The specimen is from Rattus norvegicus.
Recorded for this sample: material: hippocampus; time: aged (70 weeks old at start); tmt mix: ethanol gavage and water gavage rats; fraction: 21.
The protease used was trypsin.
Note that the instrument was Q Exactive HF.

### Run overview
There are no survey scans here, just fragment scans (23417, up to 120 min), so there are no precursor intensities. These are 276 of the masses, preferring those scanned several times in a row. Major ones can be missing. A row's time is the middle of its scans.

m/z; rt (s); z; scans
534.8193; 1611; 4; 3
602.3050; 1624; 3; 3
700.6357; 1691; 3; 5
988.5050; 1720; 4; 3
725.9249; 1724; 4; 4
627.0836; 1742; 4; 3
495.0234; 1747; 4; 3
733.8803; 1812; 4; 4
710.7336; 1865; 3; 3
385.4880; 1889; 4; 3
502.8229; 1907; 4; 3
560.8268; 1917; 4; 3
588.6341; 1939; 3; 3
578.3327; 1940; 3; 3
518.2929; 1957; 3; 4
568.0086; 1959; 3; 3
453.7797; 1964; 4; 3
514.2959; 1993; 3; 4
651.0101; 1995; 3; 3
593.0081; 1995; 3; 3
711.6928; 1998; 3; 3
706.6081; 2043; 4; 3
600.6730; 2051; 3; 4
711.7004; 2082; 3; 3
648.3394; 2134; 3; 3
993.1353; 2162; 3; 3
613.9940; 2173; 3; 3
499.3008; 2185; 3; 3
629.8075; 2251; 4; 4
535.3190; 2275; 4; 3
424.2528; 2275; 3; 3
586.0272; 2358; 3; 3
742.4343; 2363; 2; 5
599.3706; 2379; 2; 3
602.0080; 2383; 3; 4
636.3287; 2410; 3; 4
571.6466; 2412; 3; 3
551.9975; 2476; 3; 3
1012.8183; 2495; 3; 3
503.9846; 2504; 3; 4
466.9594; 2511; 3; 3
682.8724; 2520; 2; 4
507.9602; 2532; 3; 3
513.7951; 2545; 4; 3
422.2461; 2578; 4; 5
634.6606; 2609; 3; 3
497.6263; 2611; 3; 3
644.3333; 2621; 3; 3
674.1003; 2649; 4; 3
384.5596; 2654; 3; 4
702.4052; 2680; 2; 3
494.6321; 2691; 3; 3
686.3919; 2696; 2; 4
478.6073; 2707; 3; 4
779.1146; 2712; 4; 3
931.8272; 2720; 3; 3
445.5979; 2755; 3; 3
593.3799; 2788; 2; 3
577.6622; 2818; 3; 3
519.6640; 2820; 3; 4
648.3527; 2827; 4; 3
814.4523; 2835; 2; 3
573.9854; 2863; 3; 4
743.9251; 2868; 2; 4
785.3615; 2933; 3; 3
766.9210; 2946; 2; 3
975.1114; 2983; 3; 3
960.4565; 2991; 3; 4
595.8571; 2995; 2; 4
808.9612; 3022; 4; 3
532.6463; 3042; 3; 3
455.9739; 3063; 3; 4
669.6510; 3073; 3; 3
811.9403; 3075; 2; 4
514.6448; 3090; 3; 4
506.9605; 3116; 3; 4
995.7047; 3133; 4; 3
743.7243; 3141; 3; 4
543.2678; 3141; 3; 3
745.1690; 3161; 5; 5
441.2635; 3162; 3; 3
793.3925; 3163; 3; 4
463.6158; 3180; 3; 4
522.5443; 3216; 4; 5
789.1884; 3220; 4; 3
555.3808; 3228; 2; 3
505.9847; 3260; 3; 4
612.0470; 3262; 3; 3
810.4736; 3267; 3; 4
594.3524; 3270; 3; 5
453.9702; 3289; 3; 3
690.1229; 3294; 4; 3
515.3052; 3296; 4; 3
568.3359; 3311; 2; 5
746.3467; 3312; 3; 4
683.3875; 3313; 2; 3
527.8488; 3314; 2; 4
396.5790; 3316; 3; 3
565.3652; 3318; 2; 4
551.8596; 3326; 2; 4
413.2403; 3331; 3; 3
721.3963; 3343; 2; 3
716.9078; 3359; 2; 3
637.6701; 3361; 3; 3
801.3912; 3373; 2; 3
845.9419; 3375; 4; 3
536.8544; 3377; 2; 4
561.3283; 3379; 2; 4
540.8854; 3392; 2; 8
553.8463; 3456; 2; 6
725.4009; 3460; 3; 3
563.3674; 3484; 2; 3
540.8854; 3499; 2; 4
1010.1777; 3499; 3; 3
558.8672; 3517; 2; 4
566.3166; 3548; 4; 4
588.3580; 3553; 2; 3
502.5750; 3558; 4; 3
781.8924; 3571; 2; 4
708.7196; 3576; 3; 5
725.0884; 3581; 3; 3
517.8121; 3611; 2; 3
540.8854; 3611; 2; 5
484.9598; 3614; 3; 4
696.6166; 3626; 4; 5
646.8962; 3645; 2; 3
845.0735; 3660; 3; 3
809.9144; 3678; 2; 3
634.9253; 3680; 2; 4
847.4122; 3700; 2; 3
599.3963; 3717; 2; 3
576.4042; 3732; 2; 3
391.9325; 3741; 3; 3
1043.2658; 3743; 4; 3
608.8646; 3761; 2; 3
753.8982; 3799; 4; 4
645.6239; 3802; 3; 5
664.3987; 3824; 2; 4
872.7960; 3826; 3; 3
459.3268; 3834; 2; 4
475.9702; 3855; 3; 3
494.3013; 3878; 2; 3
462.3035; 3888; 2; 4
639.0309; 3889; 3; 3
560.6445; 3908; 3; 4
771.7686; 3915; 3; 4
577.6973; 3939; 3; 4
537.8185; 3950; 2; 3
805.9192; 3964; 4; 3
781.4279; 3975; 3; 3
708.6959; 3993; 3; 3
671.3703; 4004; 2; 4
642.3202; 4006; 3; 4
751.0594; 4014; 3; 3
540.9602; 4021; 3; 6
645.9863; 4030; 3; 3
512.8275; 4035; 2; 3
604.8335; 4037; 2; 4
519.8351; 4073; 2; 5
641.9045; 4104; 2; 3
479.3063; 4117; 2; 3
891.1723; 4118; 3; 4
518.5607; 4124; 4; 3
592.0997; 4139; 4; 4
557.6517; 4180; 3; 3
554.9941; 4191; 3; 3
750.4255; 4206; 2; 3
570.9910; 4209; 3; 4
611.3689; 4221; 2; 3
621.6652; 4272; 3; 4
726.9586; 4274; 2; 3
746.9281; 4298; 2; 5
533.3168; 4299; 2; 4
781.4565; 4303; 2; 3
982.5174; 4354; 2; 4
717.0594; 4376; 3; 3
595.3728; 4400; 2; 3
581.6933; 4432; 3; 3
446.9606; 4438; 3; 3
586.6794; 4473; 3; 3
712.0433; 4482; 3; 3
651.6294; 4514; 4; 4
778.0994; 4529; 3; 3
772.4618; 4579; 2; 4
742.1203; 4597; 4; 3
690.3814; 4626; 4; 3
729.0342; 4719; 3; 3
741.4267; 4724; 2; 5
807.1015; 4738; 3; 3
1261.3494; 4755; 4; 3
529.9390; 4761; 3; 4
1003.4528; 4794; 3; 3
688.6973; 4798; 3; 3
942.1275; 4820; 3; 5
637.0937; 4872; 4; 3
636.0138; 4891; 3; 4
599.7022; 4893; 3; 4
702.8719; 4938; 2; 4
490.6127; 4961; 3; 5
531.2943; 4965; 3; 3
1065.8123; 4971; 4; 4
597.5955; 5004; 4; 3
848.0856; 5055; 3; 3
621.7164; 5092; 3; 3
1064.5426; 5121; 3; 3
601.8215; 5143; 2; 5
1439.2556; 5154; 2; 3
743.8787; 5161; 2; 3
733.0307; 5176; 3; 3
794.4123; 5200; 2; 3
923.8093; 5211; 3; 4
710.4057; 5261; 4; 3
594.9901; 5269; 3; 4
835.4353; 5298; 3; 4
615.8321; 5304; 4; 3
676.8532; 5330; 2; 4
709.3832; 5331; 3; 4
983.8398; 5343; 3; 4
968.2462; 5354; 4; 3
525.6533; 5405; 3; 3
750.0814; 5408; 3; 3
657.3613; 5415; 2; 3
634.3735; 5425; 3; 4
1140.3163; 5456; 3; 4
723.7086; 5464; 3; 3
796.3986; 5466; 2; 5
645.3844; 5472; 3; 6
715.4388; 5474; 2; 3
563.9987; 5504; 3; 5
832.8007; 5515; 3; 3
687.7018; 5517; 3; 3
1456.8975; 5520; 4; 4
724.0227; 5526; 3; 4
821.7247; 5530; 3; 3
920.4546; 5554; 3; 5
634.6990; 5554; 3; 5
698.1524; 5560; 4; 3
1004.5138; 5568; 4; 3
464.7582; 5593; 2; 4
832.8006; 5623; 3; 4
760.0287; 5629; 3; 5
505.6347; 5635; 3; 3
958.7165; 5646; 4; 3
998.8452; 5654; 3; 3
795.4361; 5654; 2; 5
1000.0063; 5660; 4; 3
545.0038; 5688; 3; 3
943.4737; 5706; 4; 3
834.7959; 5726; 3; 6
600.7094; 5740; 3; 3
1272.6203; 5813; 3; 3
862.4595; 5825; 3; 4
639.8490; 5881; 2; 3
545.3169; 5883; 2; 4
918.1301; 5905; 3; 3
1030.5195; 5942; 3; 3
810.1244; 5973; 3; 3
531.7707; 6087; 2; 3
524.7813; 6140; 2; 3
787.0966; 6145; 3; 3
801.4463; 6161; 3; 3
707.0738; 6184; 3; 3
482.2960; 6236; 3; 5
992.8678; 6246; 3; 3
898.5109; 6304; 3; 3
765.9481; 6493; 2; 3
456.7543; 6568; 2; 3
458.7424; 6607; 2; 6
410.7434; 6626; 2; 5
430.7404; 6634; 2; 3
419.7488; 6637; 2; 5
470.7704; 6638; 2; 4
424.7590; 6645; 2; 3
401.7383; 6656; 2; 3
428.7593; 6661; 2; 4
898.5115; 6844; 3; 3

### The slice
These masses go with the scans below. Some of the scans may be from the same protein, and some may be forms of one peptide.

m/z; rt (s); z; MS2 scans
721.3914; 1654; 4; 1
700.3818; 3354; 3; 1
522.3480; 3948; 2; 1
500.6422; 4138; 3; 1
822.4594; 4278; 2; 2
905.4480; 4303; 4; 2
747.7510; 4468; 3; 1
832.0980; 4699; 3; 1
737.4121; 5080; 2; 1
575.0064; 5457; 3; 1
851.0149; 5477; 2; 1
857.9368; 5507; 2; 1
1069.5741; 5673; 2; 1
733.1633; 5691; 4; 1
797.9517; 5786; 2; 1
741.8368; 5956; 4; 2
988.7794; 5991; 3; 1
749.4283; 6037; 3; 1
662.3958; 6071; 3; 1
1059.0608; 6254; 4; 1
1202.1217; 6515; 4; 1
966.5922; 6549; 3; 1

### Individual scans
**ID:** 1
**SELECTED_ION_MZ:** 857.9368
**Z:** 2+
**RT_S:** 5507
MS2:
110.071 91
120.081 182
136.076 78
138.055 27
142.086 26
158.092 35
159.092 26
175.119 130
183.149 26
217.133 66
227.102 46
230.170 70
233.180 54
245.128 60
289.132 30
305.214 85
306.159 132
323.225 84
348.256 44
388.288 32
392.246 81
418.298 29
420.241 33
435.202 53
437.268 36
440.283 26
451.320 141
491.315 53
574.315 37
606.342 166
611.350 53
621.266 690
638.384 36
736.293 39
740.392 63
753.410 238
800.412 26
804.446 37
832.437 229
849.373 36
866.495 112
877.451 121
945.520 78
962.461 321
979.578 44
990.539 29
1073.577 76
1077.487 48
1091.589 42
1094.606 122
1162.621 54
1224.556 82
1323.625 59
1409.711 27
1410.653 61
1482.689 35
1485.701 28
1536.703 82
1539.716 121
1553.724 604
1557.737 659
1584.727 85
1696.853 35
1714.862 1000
Peptide call: [+304.2071]-SVFDILDGEEMR
Conf.: very high, 99%
Lower-ranked matches: n/a
From: Cap-specific mRNA (nucleoside-2'-O-)-methyltransferase 1 (Cmtr1, Q5U2Z5)
Fragment matches: parent at 1714.862; y5 at 621.266; y8 at 962.461; b4 at 753.410; imm(F) at 120.081; y2 at 306.159; y1 at 175.119; b7 at 1094.606; b5 at 866.495; tag ion at 305.214; y10 at 1224.556; b1 at 392.246; y11 at 1323.625; b2 at 491.315; y3 at 435.202; y9 at 1077.487; b6 at 979.578; y6 at 736.293; b3 at 638.384; y7 at 849.373; y1-NH3 at 158.092; y2-NH3 at 289.132; b10 at 1409.711

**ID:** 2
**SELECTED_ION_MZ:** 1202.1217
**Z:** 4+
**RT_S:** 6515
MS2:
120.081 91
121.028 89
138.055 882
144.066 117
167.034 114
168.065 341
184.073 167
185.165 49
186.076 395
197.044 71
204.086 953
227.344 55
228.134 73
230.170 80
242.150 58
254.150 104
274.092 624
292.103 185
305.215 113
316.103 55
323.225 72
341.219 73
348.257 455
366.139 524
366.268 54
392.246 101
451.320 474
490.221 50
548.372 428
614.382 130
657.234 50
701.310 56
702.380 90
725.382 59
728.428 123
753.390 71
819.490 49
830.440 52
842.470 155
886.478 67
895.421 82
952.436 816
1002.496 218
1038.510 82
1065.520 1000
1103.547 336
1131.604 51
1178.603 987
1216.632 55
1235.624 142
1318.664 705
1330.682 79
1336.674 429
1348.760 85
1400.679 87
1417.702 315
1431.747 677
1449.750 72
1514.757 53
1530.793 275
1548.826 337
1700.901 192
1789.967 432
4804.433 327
Peptide call: [+304.2071]-QEGM[+15.9949]EGLLGTLVQLLGSDDINVVTC[+57.0215]AAGILSNLTC[+57.0215]NNYK[+304.2071]
Conf.: very high, 99%
Lower-ranked matches: n/a
From: Catenin beta-1 (Ctnnb1, Q9WU82)
Fragment matches: b7 at 1065.520; b8 at 1178.603; b6 at 952.436; b10-H2O at 1318.664; b11-H2O at 1431.747; y1 at 451.320; b14 at 1789.967; b10 at 1336.674; b12 at 1548.826; y6 at 1103.547; y9 at 1417.702; y10 at 1530.793; y5 at 1002.496; y12 at 1700.901; y4 at 842.470; b9 at 1235.624; y2 at 614.382; y3 at 728.428; tag ion at 305.215; y9-NH3 at 1400.679; b5 at 895.421; y8 at 1330.682; internal VQ at 228.134; internal LVQ at 341.219; b11 at 1449.750; y13²⁺ at 886.478; internal QL at 242.150; y7 at 1216.632

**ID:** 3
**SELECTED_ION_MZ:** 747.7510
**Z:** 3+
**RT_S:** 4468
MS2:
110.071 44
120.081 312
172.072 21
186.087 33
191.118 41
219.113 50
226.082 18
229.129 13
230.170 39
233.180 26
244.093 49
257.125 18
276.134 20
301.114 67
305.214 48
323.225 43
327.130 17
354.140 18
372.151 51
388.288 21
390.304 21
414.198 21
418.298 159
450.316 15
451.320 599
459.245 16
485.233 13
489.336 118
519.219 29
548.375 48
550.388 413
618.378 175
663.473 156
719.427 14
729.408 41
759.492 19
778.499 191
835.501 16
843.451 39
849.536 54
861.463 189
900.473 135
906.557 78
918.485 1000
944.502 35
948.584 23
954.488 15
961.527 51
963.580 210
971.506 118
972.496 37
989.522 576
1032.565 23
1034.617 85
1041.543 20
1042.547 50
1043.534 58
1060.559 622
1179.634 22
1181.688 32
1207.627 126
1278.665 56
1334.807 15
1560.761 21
Peptide call: [+304.2071]-IAEENGAAFAGGADLVK[+304.2071]
Conf.: very high, 99%
Lower-ranked matches: n/a
From: Large ribosomal subunit protein uL1m (Mrpl1, D3ZFE9)
Fragment matches: b6 at 918.485; b8 at 1060.559; y1 at 451.320; b7 at 989.522; y2 at 550.388; imm(F) at 120.081; y7 at 963.580; y4 at 778.499; b5 at 861.463; b3 at 618.378; b1 at 418.298; y3 at 663.473; b6-H2O at 900.473; b9 at 1207.627; b7-H2O at 971.506; b2 at 489.336; y8 at 1034.617; y6 at 906.557; internal ENG at 301.114; b8-NH3 at 1043.534; b10 at 1278.665; y5 at 849.536; a7 at 961.527; internal ENGA at 372.151; internal AF at 219.113; b8-H2O at 1042.547; internal EN at 244.093; tag ion at 305.214; b4-H2O at 729.408; internal AF-CO at 191.118; b5-H2O at 843.451; b7-NH3 at 972.496; internal AGG at 186.087; y9 at 1181.688; a8 at 1032.565; a9 at 1179.634; b14-H2O at 1560.761; internal NG at 172.072; a1 at 390.304; internal FAG at 276.134; internal EN-H2O at 226.082; internal AGGA at 257.125

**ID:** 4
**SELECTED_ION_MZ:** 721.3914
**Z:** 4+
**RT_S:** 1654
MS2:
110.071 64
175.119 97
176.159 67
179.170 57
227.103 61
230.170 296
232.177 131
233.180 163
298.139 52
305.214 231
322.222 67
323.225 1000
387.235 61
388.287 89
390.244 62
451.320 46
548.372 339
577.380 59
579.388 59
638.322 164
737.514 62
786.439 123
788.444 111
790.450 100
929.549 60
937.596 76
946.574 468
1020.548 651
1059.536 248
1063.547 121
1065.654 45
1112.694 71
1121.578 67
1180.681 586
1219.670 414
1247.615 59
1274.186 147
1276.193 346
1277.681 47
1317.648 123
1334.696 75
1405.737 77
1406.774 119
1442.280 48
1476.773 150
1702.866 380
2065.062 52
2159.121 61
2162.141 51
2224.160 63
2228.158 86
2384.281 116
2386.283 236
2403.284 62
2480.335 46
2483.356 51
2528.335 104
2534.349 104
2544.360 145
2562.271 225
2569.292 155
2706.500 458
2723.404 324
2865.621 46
Peptide call: [+304.2071]-K[+304.2071]AEQDPEAADSGEPQNK[+304.2071]R
Conf.: very high, 99%
Lower-ranked matches: n/a
From: Telomeric repeat-binding factor 2-interacting protein 1 (Terf2ip, Q5EAN7)
Fragment matches: b5 at 1180.681; y5 at 946.574; y8 at 1219.670; y13 at 1702.866; tag ion at 305.214; y11 at 1476.773; b7 at 1406.774; y1 at 175.119; y10 at 1405.737; b3 at 937.596; y9 at 1334.696; b1 at 737.514; y5-NH3 at 929.549; internal PEA at 298.139; b4 at 1065.654

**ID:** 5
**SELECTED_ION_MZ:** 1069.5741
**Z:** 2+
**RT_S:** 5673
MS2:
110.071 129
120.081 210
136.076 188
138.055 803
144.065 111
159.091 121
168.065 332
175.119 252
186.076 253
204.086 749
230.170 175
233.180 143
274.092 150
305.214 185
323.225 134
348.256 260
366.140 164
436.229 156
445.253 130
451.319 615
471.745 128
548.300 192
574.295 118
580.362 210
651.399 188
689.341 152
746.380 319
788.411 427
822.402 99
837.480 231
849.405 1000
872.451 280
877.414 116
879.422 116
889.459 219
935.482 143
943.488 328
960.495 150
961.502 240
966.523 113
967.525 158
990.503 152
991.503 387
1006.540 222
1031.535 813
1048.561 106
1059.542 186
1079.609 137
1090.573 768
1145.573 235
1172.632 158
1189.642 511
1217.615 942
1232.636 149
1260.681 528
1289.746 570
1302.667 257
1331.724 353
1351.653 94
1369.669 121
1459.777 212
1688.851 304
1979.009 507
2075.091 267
Peptide call: [+304.2071]-NEWDPIIEWAEK[+304.2071]
Conf.: very high, 99%
Lower-ranked matches: n/a
From: ATP synthase mitochondrial F1 complex assembly factor 2 (Atpaf2, A0ABK0LH14)
Fragment matches: b4 at 849.405; y1 at 451.319; y8 at 1289.746; y4 at 837.480; y2 at 580.362; b2 at 548.300; y3 at 651.399; b6 at 1059.542; tag ion at 305.214; b7 at 1172.632; y6 at 1079.609; imm(W) at 159.091; y5 at 966.523

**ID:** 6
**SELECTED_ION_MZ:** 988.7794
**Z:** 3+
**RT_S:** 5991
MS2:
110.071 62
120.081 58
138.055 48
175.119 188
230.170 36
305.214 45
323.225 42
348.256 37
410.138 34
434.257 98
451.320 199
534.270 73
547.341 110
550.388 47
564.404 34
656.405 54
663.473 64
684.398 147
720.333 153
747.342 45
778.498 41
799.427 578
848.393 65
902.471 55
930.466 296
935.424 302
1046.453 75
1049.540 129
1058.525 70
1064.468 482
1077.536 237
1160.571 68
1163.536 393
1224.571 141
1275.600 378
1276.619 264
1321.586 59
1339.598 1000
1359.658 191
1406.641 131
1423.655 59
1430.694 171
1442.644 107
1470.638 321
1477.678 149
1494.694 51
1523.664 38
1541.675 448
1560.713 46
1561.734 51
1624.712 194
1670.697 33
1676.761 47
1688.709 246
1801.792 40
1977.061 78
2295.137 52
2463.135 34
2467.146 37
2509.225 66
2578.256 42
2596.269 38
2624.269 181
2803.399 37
Peptide call: [+304.2071]-ELHDMFM[+15.9949]DMAM[+15.9949]LVESQGEMIDR
Conf.: very high, 99%
Lower-ranked matches: n/a
From: Syntaxin-1A (Stx1a, P32851)
Fragment matches: b8 at 1339.598; b4 at 799.427; y9 at 1064.468; b10 at 1541.675; y10 at 1163.536; b8-CH4SO at 1275.600; b9 at 1470.638; y8 at 935.424; b5 at 930.466; y11 at 1276.619; b11 at 1688.709; b6 at 1077.536; b11-CH4SO at 1624.712; y12-CH4SO at 1359.658; y1 at 175.119; y13-CH4SO at 1430.694; y6 at 720.333; y13-NH3 at 1477.678; b3 at 684.398; b7 at 1224.571; y12-NH3 at 1406.641; a6 at 1049.540; b2 at 547.341; a9 at 1442.644; b1 at 434.257; y9-H2O at 1046.453; y4 at 534.270; b7-CH4SO at 1160.571; y7 at 848.393; imm(H) at 110.071; b8-H2O at 1321.586; y12 at 1423.655; imm(F) at 120.081; a5 at 902.471; a3 at 656.405; y14-CH4SO at 1561.734; y13 at 1494.694; y15-CH4SO at 1676.761; tag ion at 305.214; b12 at 1801.792; b10-H2O at 1523.664; internal FM[+15.9949]D at 410.138; b11-H2O at 1670.697

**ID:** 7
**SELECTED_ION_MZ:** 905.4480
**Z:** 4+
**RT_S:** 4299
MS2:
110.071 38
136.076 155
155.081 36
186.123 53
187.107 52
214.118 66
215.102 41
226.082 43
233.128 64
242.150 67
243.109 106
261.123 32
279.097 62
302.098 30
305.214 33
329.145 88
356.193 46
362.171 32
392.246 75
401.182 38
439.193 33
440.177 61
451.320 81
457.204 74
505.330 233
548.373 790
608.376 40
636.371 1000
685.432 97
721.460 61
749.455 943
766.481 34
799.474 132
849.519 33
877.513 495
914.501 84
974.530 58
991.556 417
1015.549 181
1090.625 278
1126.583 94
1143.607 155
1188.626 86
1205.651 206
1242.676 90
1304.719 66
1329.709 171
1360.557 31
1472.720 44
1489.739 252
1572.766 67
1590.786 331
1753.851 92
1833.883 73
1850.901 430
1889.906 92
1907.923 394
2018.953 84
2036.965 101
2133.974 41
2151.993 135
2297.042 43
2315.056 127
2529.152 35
Peptide call: [+304.2071]-SIMIQNVDVYDEGPYTC[+57.0215]SVQTDNHPK[+304.2071]
Conf.: very high, 99%
Lower-ranked matches: n/a
From: Opioid-binding protein/cell adhesion molecule (Opcml, P32736)
Fragment matches: b3 at 636.371; b4 at 749.455; y2 at 548.373; b5 at 877.513; y13 at 1850.901; b6 at 991.556; y14 at 1907.923; y11 at 1590.786; b7 at 1090.625; y10 at 1489.739; b2 at 505.330; b8 at 1205.651; y6 at 1015.549; y9 at 1329.709; y7 at 1143.607; imm(Y) at 136.076; y16 at 2151.993; y4 at 799.474; y17 at 2315.056; internal QN at 243.109; y15 at 2036.965; y3 at 685.432; y7-NH3 at 1126.583; y12 at 1753.851; y14-H2O at 1889.906; y8 at 1242.676; internal NVD at 329.145; b8-NH3 at 1188.626; y5 at 914.501; y15-H2O at 2018.953; y1 at 451.320; b1 at 392.246; internal QNVD at 457.204; y13-NH3 at 1833.883; internal IQ at 242.150; y11-H2O at 1572.766; b9 at 1304.719; internal NV at 214.118; internal PY-CO at 233.128; internal YD at 279.097; a4 at 721.460; b6-NH3 at 974.530; internal NV-CO at 186.123; internal SV at 187.107; internal IQN at 356.193; y10-NH3 at 1472.720; y17-H2O at 2297.042; internal VD at 215.102; y16-H2O at 2133.974; a3 at 608.376; imm(H) at 110.071; internal GP at 155.081; y19 at 2529.152; tag ion at 305.214; a5 at 849.519; internal PY at 261.123; internal PYT at 362.171; internal DEG at 302.098

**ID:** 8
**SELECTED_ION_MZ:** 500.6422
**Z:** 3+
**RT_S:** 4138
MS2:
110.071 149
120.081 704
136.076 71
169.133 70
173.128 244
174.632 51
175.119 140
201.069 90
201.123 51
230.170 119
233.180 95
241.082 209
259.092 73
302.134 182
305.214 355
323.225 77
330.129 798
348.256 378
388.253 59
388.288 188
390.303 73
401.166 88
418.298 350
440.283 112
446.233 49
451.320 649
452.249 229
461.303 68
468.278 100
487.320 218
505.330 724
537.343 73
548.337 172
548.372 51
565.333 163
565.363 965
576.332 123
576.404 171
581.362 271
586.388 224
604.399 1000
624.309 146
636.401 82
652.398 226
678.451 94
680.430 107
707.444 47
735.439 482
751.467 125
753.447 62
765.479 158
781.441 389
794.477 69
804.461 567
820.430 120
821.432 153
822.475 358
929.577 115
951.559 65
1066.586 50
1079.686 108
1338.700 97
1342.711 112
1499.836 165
Peptide call: [+304.2071]-LSVMSINK[+304.2071]
Conf.: very high, 99%
Lower-ranked matches: n/a
From: Oxysterol-binding protein (Osbpl7, A0ABK0L2K0)
Fragment matches: b3 at 604.399; y2 at 565.363; b2 at 505.330; y1 at 451.320; b5-H2O at 804.461; b4 at 735.439; b5 at 822.475; tag ion at 305.214; b1 at 418.298; internal SI-CO at 173.128; b3-H2O at 586.388; b2-H2O at 487.320; y2-NH3 at 548.337; a3 at 576.404; y4 at 765.479; y3 at 678.451; a1 at 390.303; a5 at 794.477; internal SI at 201.123; a4 at 707.444

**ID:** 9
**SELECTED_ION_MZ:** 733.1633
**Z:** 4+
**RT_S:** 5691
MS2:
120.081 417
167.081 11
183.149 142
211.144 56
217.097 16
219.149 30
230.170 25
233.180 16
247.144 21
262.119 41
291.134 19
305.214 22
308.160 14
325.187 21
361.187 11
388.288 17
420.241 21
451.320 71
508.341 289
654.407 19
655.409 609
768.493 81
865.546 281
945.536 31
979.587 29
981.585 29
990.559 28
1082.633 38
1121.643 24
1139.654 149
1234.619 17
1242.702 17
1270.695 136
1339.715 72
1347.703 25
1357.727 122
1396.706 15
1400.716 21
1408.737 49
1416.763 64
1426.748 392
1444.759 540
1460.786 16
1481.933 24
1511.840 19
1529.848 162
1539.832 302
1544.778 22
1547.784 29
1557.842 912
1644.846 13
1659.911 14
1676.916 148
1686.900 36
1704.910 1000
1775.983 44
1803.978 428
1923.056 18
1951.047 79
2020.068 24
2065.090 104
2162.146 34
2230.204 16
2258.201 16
Peptide call: [+304.2071]-DK[+304.2071]ETGMSSLFVFNPIFGK[+304.2071]
Conf.: very high, 99%
Lower-ranked matches: n/a
From: ER membrane protein complex subunit 1 (Emc1, A0A8I5ZYA8)
Fragment matches: b10 at 1704.910; b9 at 1557.842; y3 at 655.409; b8 at 1444.759; b11 at 1803.978; imm(F) at 120.081; b8-H2O at 1426.748; b9-H2O at 1539.832; y2 at 508.341; y5 at 865.546; a9 at 1529.848; b5 at 1139.654; a10 at 1676.916; internal PI-CO at 183.149; b6 at 1270.695; b7 at 1357.727; b13 at 2065.090; y4 at 768.493; b12 at 1951.047; b7-H2O at 1339.715; y1 at 451.320; a8 at 1416.763; internal PI at 211.144; a11 at 1775.983; internal FN at 262.119; b4 at 1082.633; b10-H2O at 1686.900; b14 at 2162.146; internal FV-CO at 219.149; y6 at 979.587; b3 at 981.585; b5-H2O at 1121.643; tag ion at 305.214; b1 at 420.241; internal FV at 247.144; internal NPI at 325.187; a12 at 1923.056; a6 at 1242.702; b15-NH3 at 2258.201; internal VFN at 361.187

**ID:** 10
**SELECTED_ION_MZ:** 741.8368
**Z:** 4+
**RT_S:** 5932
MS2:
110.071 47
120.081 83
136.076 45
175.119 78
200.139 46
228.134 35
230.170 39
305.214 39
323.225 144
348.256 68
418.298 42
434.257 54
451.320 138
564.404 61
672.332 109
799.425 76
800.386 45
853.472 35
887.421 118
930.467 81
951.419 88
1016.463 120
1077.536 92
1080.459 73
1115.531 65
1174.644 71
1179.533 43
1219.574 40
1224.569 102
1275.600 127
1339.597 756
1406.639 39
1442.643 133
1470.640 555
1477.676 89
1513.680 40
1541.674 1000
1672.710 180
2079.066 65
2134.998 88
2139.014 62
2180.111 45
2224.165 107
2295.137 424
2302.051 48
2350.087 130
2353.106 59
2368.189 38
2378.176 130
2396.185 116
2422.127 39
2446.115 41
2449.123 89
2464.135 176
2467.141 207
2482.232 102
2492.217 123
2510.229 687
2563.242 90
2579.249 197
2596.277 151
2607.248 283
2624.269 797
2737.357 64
The same neutral mass as scan 6, at another charge. A modification may sit on another residue here, which would move the fragments between the two sites. Recurring here: that scan's b4, b5, b6, b7, b8, b9, b10 and y1.
Peptide call: [+304.2071]-ELHDMFM[+15.9949]DMAMLVESQGEM[+15.9949]IDR
Conf.: very high, 98%
Lower-ranked matches: n/a
From: Syntaxin-1A (Stx1a, P32851)
Fragment matches: b10 at 1541.674; b8 at 1339.597; b9 at 1470.640; b11 at 1672.710; a9 at 1442.643; b8-CH4SO at 1275.600; y9-CH4SO at 1016.463; y8-CH4SO at 887.421; y6-CH4SO at 672.332; b7 at 1224.569; b6 at 1077.536; y13-NH3 at 1477.676; y8 at 951.419; imm(F) at 120.081; b5 at 930.467; y1 at 175.119; b4 at 799.425; y9 at 1080.459; y10-CH4SO at 1115.531; b1 at 434.257; imm(H) at 110.071; y7-CH4SO at 800.386; y10 at 1179.533; a10 at 1513.680; tag ion at 305.214; y12-NH3 at 1406.639

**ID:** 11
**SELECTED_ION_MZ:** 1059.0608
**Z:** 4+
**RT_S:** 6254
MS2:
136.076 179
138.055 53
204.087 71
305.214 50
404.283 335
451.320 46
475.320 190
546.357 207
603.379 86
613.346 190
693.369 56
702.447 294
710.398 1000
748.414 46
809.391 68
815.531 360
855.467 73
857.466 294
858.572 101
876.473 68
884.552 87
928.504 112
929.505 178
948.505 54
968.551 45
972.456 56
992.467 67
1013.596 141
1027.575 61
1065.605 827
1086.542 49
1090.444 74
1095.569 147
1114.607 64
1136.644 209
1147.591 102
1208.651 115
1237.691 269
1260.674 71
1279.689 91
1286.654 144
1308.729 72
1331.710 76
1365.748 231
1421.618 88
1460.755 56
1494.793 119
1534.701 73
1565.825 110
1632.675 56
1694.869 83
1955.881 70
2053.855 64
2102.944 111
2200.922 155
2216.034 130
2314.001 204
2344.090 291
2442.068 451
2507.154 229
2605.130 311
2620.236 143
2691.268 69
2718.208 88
Peptide call: [+304.2071]-VAAGVLC[+47.9847]ELAQDK[+304.2071]EAAEAIEAEGATAPLTELLHSR
Conf.: high, 90%
Lower-ranked matches: n/a
From: Catenin beta-1 (Ctnnb1, Q9WU82)
Fragment matches: y9 at 1065.605; b6 at 815.531; b1 at 404.283; b5 at 702.447; y11 at 1237.691; y13 at 1365.748; y10 at 1136.644; b3 at 546.357; b2 at 475.320; b8 at 1095.569; y14 at 1494.793; b9 at 1208.651; y15 at 1565.825; b10 at 1279.689; b4 at 603.379; y16 at 1694.869; y7 at 855.467; y12 at 1308.729; b7-H2O at 948.505; tag ion at 305.214; internal DK[+304.2071]EA at 748.414; y8 at 968.551

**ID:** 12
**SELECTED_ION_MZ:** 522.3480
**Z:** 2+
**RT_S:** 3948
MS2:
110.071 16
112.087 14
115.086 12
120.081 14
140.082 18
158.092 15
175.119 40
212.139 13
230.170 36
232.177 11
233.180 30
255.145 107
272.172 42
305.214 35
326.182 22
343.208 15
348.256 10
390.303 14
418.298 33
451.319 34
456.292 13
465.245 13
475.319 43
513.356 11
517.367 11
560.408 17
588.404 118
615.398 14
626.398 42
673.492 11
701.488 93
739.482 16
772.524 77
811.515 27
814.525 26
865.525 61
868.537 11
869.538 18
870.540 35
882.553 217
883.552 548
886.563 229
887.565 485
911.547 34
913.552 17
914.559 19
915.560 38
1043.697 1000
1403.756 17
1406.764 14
Peptide call: [+304.2071]-LGLLAPR
Conf.: very high, 99%
Lower-ranked matches: n/a
From: Growth arrest-specific 2 like 1 (Predicted), isoform CRA_b (Gas2l1, A6IKK5)
Fragment matches: b3 at 588.404; y2-NH3 at 255.145; b4 at 701.488; b5 at 772.524; b2 at 475.319; y2 at 272.172; y6 at 626.398; y1 at 175.119; tag ion at 305.214; b1 at 418.298; y3-NH3 at 326.182; a3 at 560.408; y3 at 343.208; y1-NH3 at 158.092; imm(R-NH3) at 112.087; a1 at 390.303; y4 at 456.292; a4 at 673.492

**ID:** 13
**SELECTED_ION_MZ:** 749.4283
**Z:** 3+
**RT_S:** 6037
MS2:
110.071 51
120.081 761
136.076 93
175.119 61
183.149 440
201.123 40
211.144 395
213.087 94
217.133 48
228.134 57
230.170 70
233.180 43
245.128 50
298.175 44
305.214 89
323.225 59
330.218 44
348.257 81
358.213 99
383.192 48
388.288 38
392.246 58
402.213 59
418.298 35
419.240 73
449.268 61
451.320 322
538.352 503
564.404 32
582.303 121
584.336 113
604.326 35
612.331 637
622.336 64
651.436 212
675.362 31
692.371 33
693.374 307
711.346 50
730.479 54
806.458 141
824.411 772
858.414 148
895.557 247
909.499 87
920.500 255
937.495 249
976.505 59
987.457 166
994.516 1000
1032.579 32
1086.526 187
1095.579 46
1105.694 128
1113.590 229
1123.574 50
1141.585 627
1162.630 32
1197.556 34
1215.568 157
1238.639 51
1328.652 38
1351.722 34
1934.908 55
Peptide call: [+304.2071]-SGYPDIGFPLFPLSK[+304.2071]
Conf.: very high, 99%
Lower-ranked matches: n/a
From: (E3-independent) E2 ubiquitin-conjugating enzyme (Ube2o, A0A8I6A0W6)
Fragment matches: b7 at 994.516; b5 at 824.411; imm(F) at 120.081; b3 at 612.331; b8 at 1141.585; y2 at 538.352; internal PL-CO at 183.149; internal PL at 211.144; y1 at 451.320; b6 at 937.495; y5 at 895.557; a8 at 1113.590; y3 at 651.436; y7 at 1105.694; a3 at 584.336; internal FPL at 358.213; internal PD at 213.087; imm(Y) at 136.076; tag ion at 305.214; a6 at 909.499; b2 at 449.268; b7-H2O at 976.505; b1 at 392.246; y4-H2O at 730.479; b9 at 1238.639; b8-H2O at 1123.574; internal FP at 245.128; internal FP-CO at 217.133; internal PDIG at 383.192; internal PLS at 298.175; internal LS at 201.123; b10 at 1351.722
Probable second peptide in the scan: [+304.2071]-TESALNIEVEFEYPFR, 3+, precursor 750.05. Ions: y1 at 175.119; y3 at 419.240; y4 at 582.303; b3 at 622.336; b4 at 693.374; y5 at 711.346; b5 at 806.458; y6 at 858.414; b6 at 920.500; y7 at 987.457; y8 at 1086.526; b8 at 1162.630; y9 at 1215.568; y10 at 1328.652

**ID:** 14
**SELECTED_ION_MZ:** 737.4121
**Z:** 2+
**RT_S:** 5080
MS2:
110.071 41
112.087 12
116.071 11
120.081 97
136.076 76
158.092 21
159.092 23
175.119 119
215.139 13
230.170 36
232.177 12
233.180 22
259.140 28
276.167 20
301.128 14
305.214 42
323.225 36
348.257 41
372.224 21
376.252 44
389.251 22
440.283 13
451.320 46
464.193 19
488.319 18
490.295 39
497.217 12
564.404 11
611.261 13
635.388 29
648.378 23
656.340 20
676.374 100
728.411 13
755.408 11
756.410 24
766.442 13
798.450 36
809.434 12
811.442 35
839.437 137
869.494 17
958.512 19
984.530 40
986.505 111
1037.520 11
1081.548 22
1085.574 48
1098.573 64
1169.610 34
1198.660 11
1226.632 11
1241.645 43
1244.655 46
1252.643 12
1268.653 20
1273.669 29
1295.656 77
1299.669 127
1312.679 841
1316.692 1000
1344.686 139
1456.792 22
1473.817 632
Peptide call: [+304.2071]-ANWYFVLTR
Conf.: very high, 99%
Lower-ranked matches: n/a
From: Medium-chain specific acyl-CoA dehydrogenase, mitochondrial (Acadm, P08503)
Fragment matches: parent at 1473.817; b4 at 839.437; y1 at 175.119; b5 at 986.505; b3 at 676.374; imm(F) at 120.081; imm(Y) at 136.076; y8 at 1098.573; b6 at 1085.574; b1 at 376.252; tag ion at 305.214; a1 at 348.257; y7 at 984.530; b2 at 490.295; y6 at 798.450; a4 at 811.442; y5 at 635.388; y2-NH3 at 259.140; a3 at 648.378; imm(W) at 159.092; y3 at 389.251; y8-NH3 at 1081.548; y1-NH3 at 158.092; y3-NH3 at 372.224; y2 at 276.167; a5 at 958.512; internal NWY at 464.193; y4 at 488.319; internal NWYF at 611.261; parent-H2O²⁺ at 728.411; internal WYF at 497.217; imm(R-NH3) at 112.087; b7 at 1198.660

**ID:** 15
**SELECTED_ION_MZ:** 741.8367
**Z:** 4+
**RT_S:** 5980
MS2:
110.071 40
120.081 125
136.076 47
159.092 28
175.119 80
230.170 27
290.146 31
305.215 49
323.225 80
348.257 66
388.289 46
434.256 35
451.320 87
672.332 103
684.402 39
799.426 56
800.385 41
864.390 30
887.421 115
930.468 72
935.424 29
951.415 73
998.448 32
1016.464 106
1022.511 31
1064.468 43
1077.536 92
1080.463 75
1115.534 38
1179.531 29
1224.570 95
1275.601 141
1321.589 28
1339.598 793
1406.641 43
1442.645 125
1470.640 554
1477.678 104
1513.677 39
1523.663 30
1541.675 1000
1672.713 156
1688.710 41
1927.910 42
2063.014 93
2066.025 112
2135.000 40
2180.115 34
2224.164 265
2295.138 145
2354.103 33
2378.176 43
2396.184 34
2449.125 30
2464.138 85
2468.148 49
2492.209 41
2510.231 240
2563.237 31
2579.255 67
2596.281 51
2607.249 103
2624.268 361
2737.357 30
Same precursor as scan 10. Shared peaks include that scan's b8, b9, b10, b11, y1, y8, y9 and y10.
Peptide call: [+304.2071]-ELHDMFM[+15.9949]DMAMLVESQGEM[+15.9949]IDR
Conf.: high, 95%
Lower-ranked matches: n/a
From: Syntaxin-1A (Stx1a, P32851)
Fragment matches: b10 at 1541.675; b8 at 1339.598; b9 at 1470.640; b11 at 1672.713; b8-CH4SO at 1275.601; a9 at 1442.645; imm(F) at 120.081; y8-CH4SO at 887.421; y9-CH4SO at 1016.464; y13-NH3 at 1477.678; y6-CH4SO at 672.332; b7 at 1224.570; b6 at 1077.536; y1 at 175.119; y9 at 1080.463; y8 at 951.415; b5 at 930.468; b4 at 799.426; tag ion at 305.215; y12-NH3 at 1406.641; y7-CH4SO at 800.385; imm(H) at 110.071; b3 at 684.402; a10 at 1513.677; y10-CH4SO at 1115.534; b1 at 434.256; b14-H2O²⁺ at 998.448; y2 at 290.146; y7 at 864.390; b10-H2O at 1523.663; y10 at 1179.531; b8-H2O at 1321.589

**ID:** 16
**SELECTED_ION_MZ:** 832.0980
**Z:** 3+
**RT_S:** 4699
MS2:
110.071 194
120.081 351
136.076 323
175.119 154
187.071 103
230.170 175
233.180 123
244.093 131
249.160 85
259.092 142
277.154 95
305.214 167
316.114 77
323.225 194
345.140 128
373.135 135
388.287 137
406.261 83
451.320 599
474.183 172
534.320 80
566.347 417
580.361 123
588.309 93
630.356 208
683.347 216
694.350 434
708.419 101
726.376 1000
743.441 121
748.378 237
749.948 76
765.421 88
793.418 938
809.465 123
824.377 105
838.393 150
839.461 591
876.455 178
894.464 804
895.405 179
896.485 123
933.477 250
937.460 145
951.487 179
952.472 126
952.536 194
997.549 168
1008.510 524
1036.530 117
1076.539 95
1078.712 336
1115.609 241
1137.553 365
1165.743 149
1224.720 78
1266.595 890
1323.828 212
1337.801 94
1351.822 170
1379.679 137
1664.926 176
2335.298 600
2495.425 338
Peptide call: [+304.2071]-TAGC[+57.0215]VTGGEEIYLLC[+57.0215]DK[+304.2071]
Conf.: very high, 99%
Lower-ranked matches: n/a
From: Nuclear factor NF-kappa-B p105 subunit (Nfkb1, Q63369)
Fragment matches: y3 at 726.376; b5 at 793.418; b10 at 1266.595; b6 at 894.464; y1 at 451.320; y4 at 839.461; b8 at 1008.510; b4 at 694.350; y2 at 566.347; b9 at 1137.553; imm(Y) at 136.076; b7-H2O at 933.477; y6 at 1115.609; y5 at 952.536; b7 at 951.487; b6-H2O at 876.455; tag ion at 305.214; internal EE at 259.092; b11 at 1379.679; internal GGEE at 373.135; internal GGE at 244.093; internal TGGE at 345.140; internal GE at 187.071; internal IY at 277.154; a5 at 765.421; internal IY-CO at 249.160; b1 at 406.261; b3 at 534.320; internal GEE at 316.114

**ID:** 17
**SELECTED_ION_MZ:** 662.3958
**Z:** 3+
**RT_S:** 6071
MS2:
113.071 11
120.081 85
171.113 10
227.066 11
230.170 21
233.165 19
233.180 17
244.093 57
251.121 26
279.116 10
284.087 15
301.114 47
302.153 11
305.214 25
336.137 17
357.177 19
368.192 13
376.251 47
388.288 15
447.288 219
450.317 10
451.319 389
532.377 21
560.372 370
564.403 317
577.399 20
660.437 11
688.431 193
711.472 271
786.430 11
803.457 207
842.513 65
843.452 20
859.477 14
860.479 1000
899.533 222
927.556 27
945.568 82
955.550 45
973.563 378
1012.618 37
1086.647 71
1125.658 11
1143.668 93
Peptide call: [+304.2071]-AAIQDGLLGMFLK[+304.2071]
Conf.: very high, 99%
Lower-ranked matches: n/a
From: ER membrane protein complex subunit 1 (Emc1, A0A8I5ZYA8)
Fragment matches: b6 at 860.479; y1 at 451.319; b7 at 973.563; b3 at 560.372; y2 at 564.403; y3 at 711.472; y5 at 899.533; b2 at 447.288; b5 at 803.457; b4 at 688.431; b9 at 1143.668; imm(F) at 120.081; a7 at 945.568; b8 at 1086.647; y4 at 842.513; internal QD at 244.093; internal QDG at 301.114; b1 at 376.251; b7-H2O at 955.550; y6 at 1012.618; internal MF-CO at 251.121; tag ion at 305.214; a3 at 532.377; b6-NH3 at 843.452; internal IQD at 357.177; internal GMF at 336.137; b9-H2O at 1125.658; internal LGM at 302.153; b5-NH3 at 786.430; a4 at 660.437; internal MF at 279.116; internal GL at 171.113

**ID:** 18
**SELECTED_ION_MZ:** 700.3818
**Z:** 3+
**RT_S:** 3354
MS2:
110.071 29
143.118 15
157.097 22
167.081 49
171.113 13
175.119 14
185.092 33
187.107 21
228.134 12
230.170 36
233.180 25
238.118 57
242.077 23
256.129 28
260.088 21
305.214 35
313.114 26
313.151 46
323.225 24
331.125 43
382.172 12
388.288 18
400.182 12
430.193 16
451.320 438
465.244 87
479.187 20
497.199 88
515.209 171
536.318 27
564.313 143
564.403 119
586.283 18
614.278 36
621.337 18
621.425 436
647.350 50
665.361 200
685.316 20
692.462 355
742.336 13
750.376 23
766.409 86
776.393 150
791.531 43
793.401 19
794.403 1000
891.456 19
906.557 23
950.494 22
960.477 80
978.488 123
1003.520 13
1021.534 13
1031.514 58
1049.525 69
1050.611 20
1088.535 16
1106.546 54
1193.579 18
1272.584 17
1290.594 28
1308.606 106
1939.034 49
Peptide call: [+304.2071]-C[+57.0215]VTEPSAGSDVAGIK[+304.2071]
Conf.: very high, 99%
Lower-ranked matches: n/a
From: Medium-chain specific acyl-CoA dehydrogenase, mitochondrial (Acadm, P08503)
Fragment matches: b4 at 794.403; y1 at 451.320; y3 at 621.425; y4 at 692.462; b3 at 665.361; internal PSAGSD at 515.209; b4-H2O at 776.393; b2 at 564.313; b6 at 978.488; y2 at 564.403; b10 at 1308.606; b1 at 465.244; a4 at 766.409; b6-H2O at 960.477; b7 at 1049.525; b7-H2O at 1031.514; internal PSA-H2O at 238.118; b8 at 1106.546; b3-H2O at 647.350; internal PS-H2O at 167.081; internal PSAG at 313.151; internal AGSD at 331.125; y5 at 791.531; tag ion at 305.214; internal PS at 185.092; b10-H2O at 1290.594; internal PSA at 256.129; a2 at 536.318; y6 at 906.557; internal GSD-H2O at 242.077; a6 at 950.494; internal PS-CO at 157.097; internal GSD at 260.088; y8 at 1050.611; b5 at 891.456; b9 at 1193.579; b8-H2O at 1088.535; internal VA-CO at 143.118; a7 at 1021.534; internal VA at 171.113; internal VAG at 228.134; internal PSAGS at 400.182

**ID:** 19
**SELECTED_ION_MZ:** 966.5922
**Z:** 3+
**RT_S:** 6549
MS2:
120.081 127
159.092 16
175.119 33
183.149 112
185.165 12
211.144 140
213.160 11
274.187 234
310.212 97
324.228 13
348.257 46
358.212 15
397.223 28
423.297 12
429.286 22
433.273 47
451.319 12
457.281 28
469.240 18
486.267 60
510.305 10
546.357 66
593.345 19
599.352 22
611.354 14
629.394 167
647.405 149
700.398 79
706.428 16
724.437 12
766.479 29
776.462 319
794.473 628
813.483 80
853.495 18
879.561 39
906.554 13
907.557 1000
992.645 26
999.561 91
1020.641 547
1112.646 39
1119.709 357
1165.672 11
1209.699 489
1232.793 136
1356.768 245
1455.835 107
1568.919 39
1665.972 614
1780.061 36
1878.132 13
Peptide call: [+304.2071]-QITFLIVLPIVFPLWITLPDVR
Conf.: very high, 99%
Lower-ranked matches: n/a
From: Isoform 2 of Sodium/potassium/calcium exchanger 2 (Slc24a2, O54701-2) (or a close relative)
Fragment matches: b5 at 907.557; b4 at 794.473; y14 at 1665.972; b6 at 1020.641; y10 at 1209.699; b7 at 1119.709; b4-H2O at 776.462; y11 at 1356.768; y2 at 274.187; b3-H2O at 629.394; b3 at 647.405; internal LP at 211.144; b8 at 1232.793; imm(F) at 120.081; internal LP-CO at 183.149; y12 at 1455.835; internal VLP at 310.212; y8 at 999.561; y7 at 813.483; y6 at 700.398; b2 at 546.357; y4 at 486.267; b1 at 433.273; a5 at 879.561; y13 at 1568.919; y9 at 1112.646; y1 at 175.119; a4 at 766.479; internal PIVF at 457.281; internal PLW at 397.223; a6 at 992.645; y5 at 599.352; y4-NH3 at 469.240; imm(W) at 159.092; internal FPL at 358.212; internal PLWIT at 611.354; internal LPI at 324.228; y16 at 1878.132; internal PLWITL at 724.437; internal IVLP at 423.297; internal IV-CO at 185.165; internal IV at 213.160; internal PLWI at 510.305

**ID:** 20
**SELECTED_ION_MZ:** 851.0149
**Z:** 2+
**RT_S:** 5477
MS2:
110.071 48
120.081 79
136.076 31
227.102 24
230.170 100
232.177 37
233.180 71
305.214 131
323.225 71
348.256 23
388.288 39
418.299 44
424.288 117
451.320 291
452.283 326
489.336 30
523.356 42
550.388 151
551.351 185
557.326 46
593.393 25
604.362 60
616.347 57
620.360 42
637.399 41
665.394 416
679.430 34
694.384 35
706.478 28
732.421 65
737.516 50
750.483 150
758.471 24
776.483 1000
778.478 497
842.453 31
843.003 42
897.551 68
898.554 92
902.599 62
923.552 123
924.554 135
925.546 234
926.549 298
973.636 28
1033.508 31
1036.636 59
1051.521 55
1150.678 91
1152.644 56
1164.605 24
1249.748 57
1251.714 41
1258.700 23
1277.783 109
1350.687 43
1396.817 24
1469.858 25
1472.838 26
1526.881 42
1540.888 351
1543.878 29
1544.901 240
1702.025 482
Peptide call: [+304.2071]-FVNLFPEVK[+304.2071]
Conf.: very high, 99%
Lower-ranked matches: n/a
From: AP-2 complex subunit alpha-2 (Ap2a2, P18484)
Fragment matches: y4 at 776.483; b4 at 778.478; b3 at 665.394; b1 at 452.283; y1 at 451.320; b5 at 925.546; b2 at 551.351; y2 at 550.388; a4 at 750.483; y5 isotope at 924.554; tag ion at 305.214; y5 at 923.552; a1 at 424.288; y7 at 1150.678; imm(F) at 120.081; a5 at 897.551; y6 at 1036.636; y8 at 1249.748; a2 at 523.356; a3 at 637.399; y3 at 679.430; internal PE at 227.102; y4-H2O at 758.471

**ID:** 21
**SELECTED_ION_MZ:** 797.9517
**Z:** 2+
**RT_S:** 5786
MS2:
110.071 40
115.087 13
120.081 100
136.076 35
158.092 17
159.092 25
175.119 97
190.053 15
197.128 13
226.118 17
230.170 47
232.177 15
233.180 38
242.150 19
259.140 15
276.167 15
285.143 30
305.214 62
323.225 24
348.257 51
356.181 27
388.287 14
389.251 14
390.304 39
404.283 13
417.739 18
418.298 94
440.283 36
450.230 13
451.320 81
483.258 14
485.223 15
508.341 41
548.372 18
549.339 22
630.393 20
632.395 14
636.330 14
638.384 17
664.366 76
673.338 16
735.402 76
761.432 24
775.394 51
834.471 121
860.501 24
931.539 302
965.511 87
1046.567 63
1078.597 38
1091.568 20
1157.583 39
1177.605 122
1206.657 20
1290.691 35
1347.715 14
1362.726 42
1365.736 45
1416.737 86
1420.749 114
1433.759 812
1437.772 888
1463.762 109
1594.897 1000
Peptide call: [+304.2071]-LMDAVMLQLTR
Conf.: very high, 99%
Lower-ranked matches: n/a
From: Protein rogdi homolog (Rogdi, Q4V7D2)
Fragment matches: parent at 1594.897; y8 at 931.539; y10 at 1177.605; b5 at 834.471; y1 at 175.119; b1 at 418.298; b6 at 965.511; b3 at 664.366; b4 at 735.402; y9 at 1046.567; tag ion at 305.214; a1 at 390.304; b7 at 1078.597; y6 at 761.432; y7 at 860.501; b2 at 549.339; y5 at 630.393; b8 at 1206.657; y1-NH3 at 158.092; y2 at 276.167; y2-NH3 at 259.140; y3 at 389.251

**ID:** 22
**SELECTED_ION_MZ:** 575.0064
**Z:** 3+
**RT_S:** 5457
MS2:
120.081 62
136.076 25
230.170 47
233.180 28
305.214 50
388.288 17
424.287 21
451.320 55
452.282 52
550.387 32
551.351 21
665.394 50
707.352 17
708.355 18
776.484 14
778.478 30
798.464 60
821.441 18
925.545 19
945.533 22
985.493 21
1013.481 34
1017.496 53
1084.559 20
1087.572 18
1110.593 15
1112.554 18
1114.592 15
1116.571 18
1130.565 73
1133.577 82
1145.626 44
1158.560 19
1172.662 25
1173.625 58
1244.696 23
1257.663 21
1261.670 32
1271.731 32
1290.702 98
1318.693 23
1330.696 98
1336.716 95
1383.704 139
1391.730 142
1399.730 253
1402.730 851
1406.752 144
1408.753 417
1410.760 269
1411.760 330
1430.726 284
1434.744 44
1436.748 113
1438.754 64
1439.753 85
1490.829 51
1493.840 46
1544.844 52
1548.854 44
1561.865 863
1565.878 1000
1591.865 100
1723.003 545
Peptide call: [+304.2071]-FVNLFPEVK[+304.2071] plus a sodium ion in place of a proton (+21.982 Da), site not determined
Conf.: low, 40%
Lower-ranked matches: n/a
From: AP-2 complex subunit alpha-2 (Ap2a2, P18484), if the peptide is right
Fragment matches: parent at 1723.003; imm(F) at 120.081; y4 at 798.464; b7 at 1173.625; y1 at 451.320; b1 at 452.282; tag ion at 305.214; b3 at 665.394; a7 at 1145.626; y8 at 1271.731; y2 at 550.387; b4 at 778.478; y7 at 1172.662; y5 at 945.533; b2 at 551.351; a1 at 424.287; b5 at 925.545

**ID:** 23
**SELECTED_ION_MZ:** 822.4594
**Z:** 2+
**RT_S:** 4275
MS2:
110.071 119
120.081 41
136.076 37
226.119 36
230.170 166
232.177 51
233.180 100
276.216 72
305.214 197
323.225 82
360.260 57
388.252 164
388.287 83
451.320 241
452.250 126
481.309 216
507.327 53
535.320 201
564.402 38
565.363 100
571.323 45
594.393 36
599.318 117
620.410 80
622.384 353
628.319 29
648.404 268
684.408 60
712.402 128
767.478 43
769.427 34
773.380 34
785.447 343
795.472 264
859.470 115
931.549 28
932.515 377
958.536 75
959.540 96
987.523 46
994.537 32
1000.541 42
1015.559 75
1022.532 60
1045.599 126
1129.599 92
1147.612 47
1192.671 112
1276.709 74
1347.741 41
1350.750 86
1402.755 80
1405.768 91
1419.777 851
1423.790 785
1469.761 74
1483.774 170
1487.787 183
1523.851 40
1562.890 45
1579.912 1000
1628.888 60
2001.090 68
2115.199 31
Peptide call: [+304.2071]-M[+15.9949]FIFYGNK[+304.2071]
Conf.: very high, 99%
Lower-ranked matches: n/a
From: AP-2 complex subunit alpha-2 (Ap2a2, P18484)
Fragment matches: y5 at 932.515; y3 at 622.384; y4 at 785.447; b3-CH4SO at 648.404; b4-CH4SO at 795.472; y1 at 451.320; b2-CH4SO at 535.320; tag ion at 305.214; b3 at 712.402; b1 at 452.250; y6 at 1045.599; b2 at 599.318; b4 at 859.470; y7 at 1192.671; y2 at 565.363; b7-CH4SO at 1129.599; b6-CH4SO at 1015.559; b5-CH4SO at 958.536; a3 at 684.408; b5 at 1022.532; a2 at 571.323; imm(F) at 120.081; imm(Y) at 136.076; a5 at 994.537

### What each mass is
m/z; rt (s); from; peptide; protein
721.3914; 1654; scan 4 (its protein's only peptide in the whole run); [+304.2071]-K[+304.2071]AEQDPEAADSGEPQNK[+304.2071]R; Terf2ip (rests on one peptide)
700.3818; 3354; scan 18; [+304.2071]-C[+57.0215]VTEPSAGSDVAGIK[+304.2071]; Acadm
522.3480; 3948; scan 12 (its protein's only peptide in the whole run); [+304.2071]-LGLLAPR; Gas2l1 (rests on one peptide)
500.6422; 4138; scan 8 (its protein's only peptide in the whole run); [+304.2071]-LSVMSINK[+304.2071]; Osbpl7 (rests on one peptide)
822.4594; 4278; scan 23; [+304.2071]-M[+15.9949]FIFYGNK[+304.2071]; Ap2a2
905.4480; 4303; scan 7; [+304.2071]-SIMIQNVDVYDEGPYTC[+57.0215]SVQTDNHPK[+304.2071]; Opcml
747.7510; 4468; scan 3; [+304.2071]-IAEENGAAFAGGADLVK[+304.2071]; Mrpl1
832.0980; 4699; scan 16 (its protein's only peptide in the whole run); [+304.2071]-TAGC[+57.0215]VTGGEEIYLLC[+57.0215]DK[+304.2071]; Nfkb1 (rests on one peptide)
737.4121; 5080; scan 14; [+304.2071]-ANWYFVLTR; Acadm
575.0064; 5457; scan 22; [+304.2071]-FVNLFPEVK[+304.2071] with a sodium ion in place of a proton (+21.982 Da) (unlocalised) (only a guess); Ap2a2, if the peptide is right
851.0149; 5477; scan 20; [+304.2071]-FVNLFPEVK[+304.2071]; Ap2a2
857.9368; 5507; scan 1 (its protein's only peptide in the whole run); [+304.2071]-SVFDILDGEEMR; Cmtr1 (rests on one peptide)
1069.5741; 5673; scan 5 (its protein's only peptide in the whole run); [+304.2071]-NEWDPIIEWAEK[+304.2071]; Atpaf2 (rests on one peptide)
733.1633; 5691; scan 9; [+304.2071]-DK[+304.2071]ETGMSSLFVFNPIFGK[+304.2071]; Emc1
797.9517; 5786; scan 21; [+304.2071]-LMDAVMLQLTR; Rogdi
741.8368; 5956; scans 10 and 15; [+304.2071]-ELHDMFM[+15.9949]DMAMLVESQGEM[+15.9949]IDR; Stx1a
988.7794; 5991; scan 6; [+304.2071]-ELHDMFM[+15.9949]DMAM[+15.9949]LVESQGEMIDR; Stx1a
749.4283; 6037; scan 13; [+304.2071]-SGYPDIGFPLFPLSK[+304.2071]; Ube2o
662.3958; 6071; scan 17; [+304.2071]-AAIQDGLLGMFLK[+304.2071]; Emc1
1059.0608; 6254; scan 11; [+304.2071]-VAAGVLC[+47.9847]ELAQDK[+304.2071]EAAEAIEAEGATAPLTELLHSR; Ctnnb1
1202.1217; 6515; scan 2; [+304.2071]-QEGM[+15.9949]EGLLGTLVQLLGSDDINVVTC[+57.0215]AAGILSNLTC[+57.0215]NNYK[+304.2071]; Ctnnb1
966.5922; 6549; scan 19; [+304.2071]-QITFLIVLPIVFPLWITLPDVR; Slc24a2 (or a close relative)

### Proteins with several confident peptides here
- Scans 2 and 11: 2 peptides of Catenin beta-1 (Ctnnb1, Q9WU82). These scans cover residues 395-433 and 613-647 of its 781 residues.
- Scans 9 and 17: 2 peptides of ER membrane protein complex subunit 1 (Emc1, A0A8I5ZYA8). These scans cover residues 477-489 and 596-613 of its 996 residues.
- Scans 14 and 18: 2 peptides of Medium-chain specific acyl-CoA dehydrogenase, mitochondrial (Acadm, P08503). These scans cover residues 159-173 and 198-206 of its 421 residues.
- Scans 20 and 23: 2 peptides of AP-2 complex subunit alpha-2 (Ap2a2, P18484). These scans cover residues 547-555 and 737-744 of its 938 residues. Scan 22 may belong here too.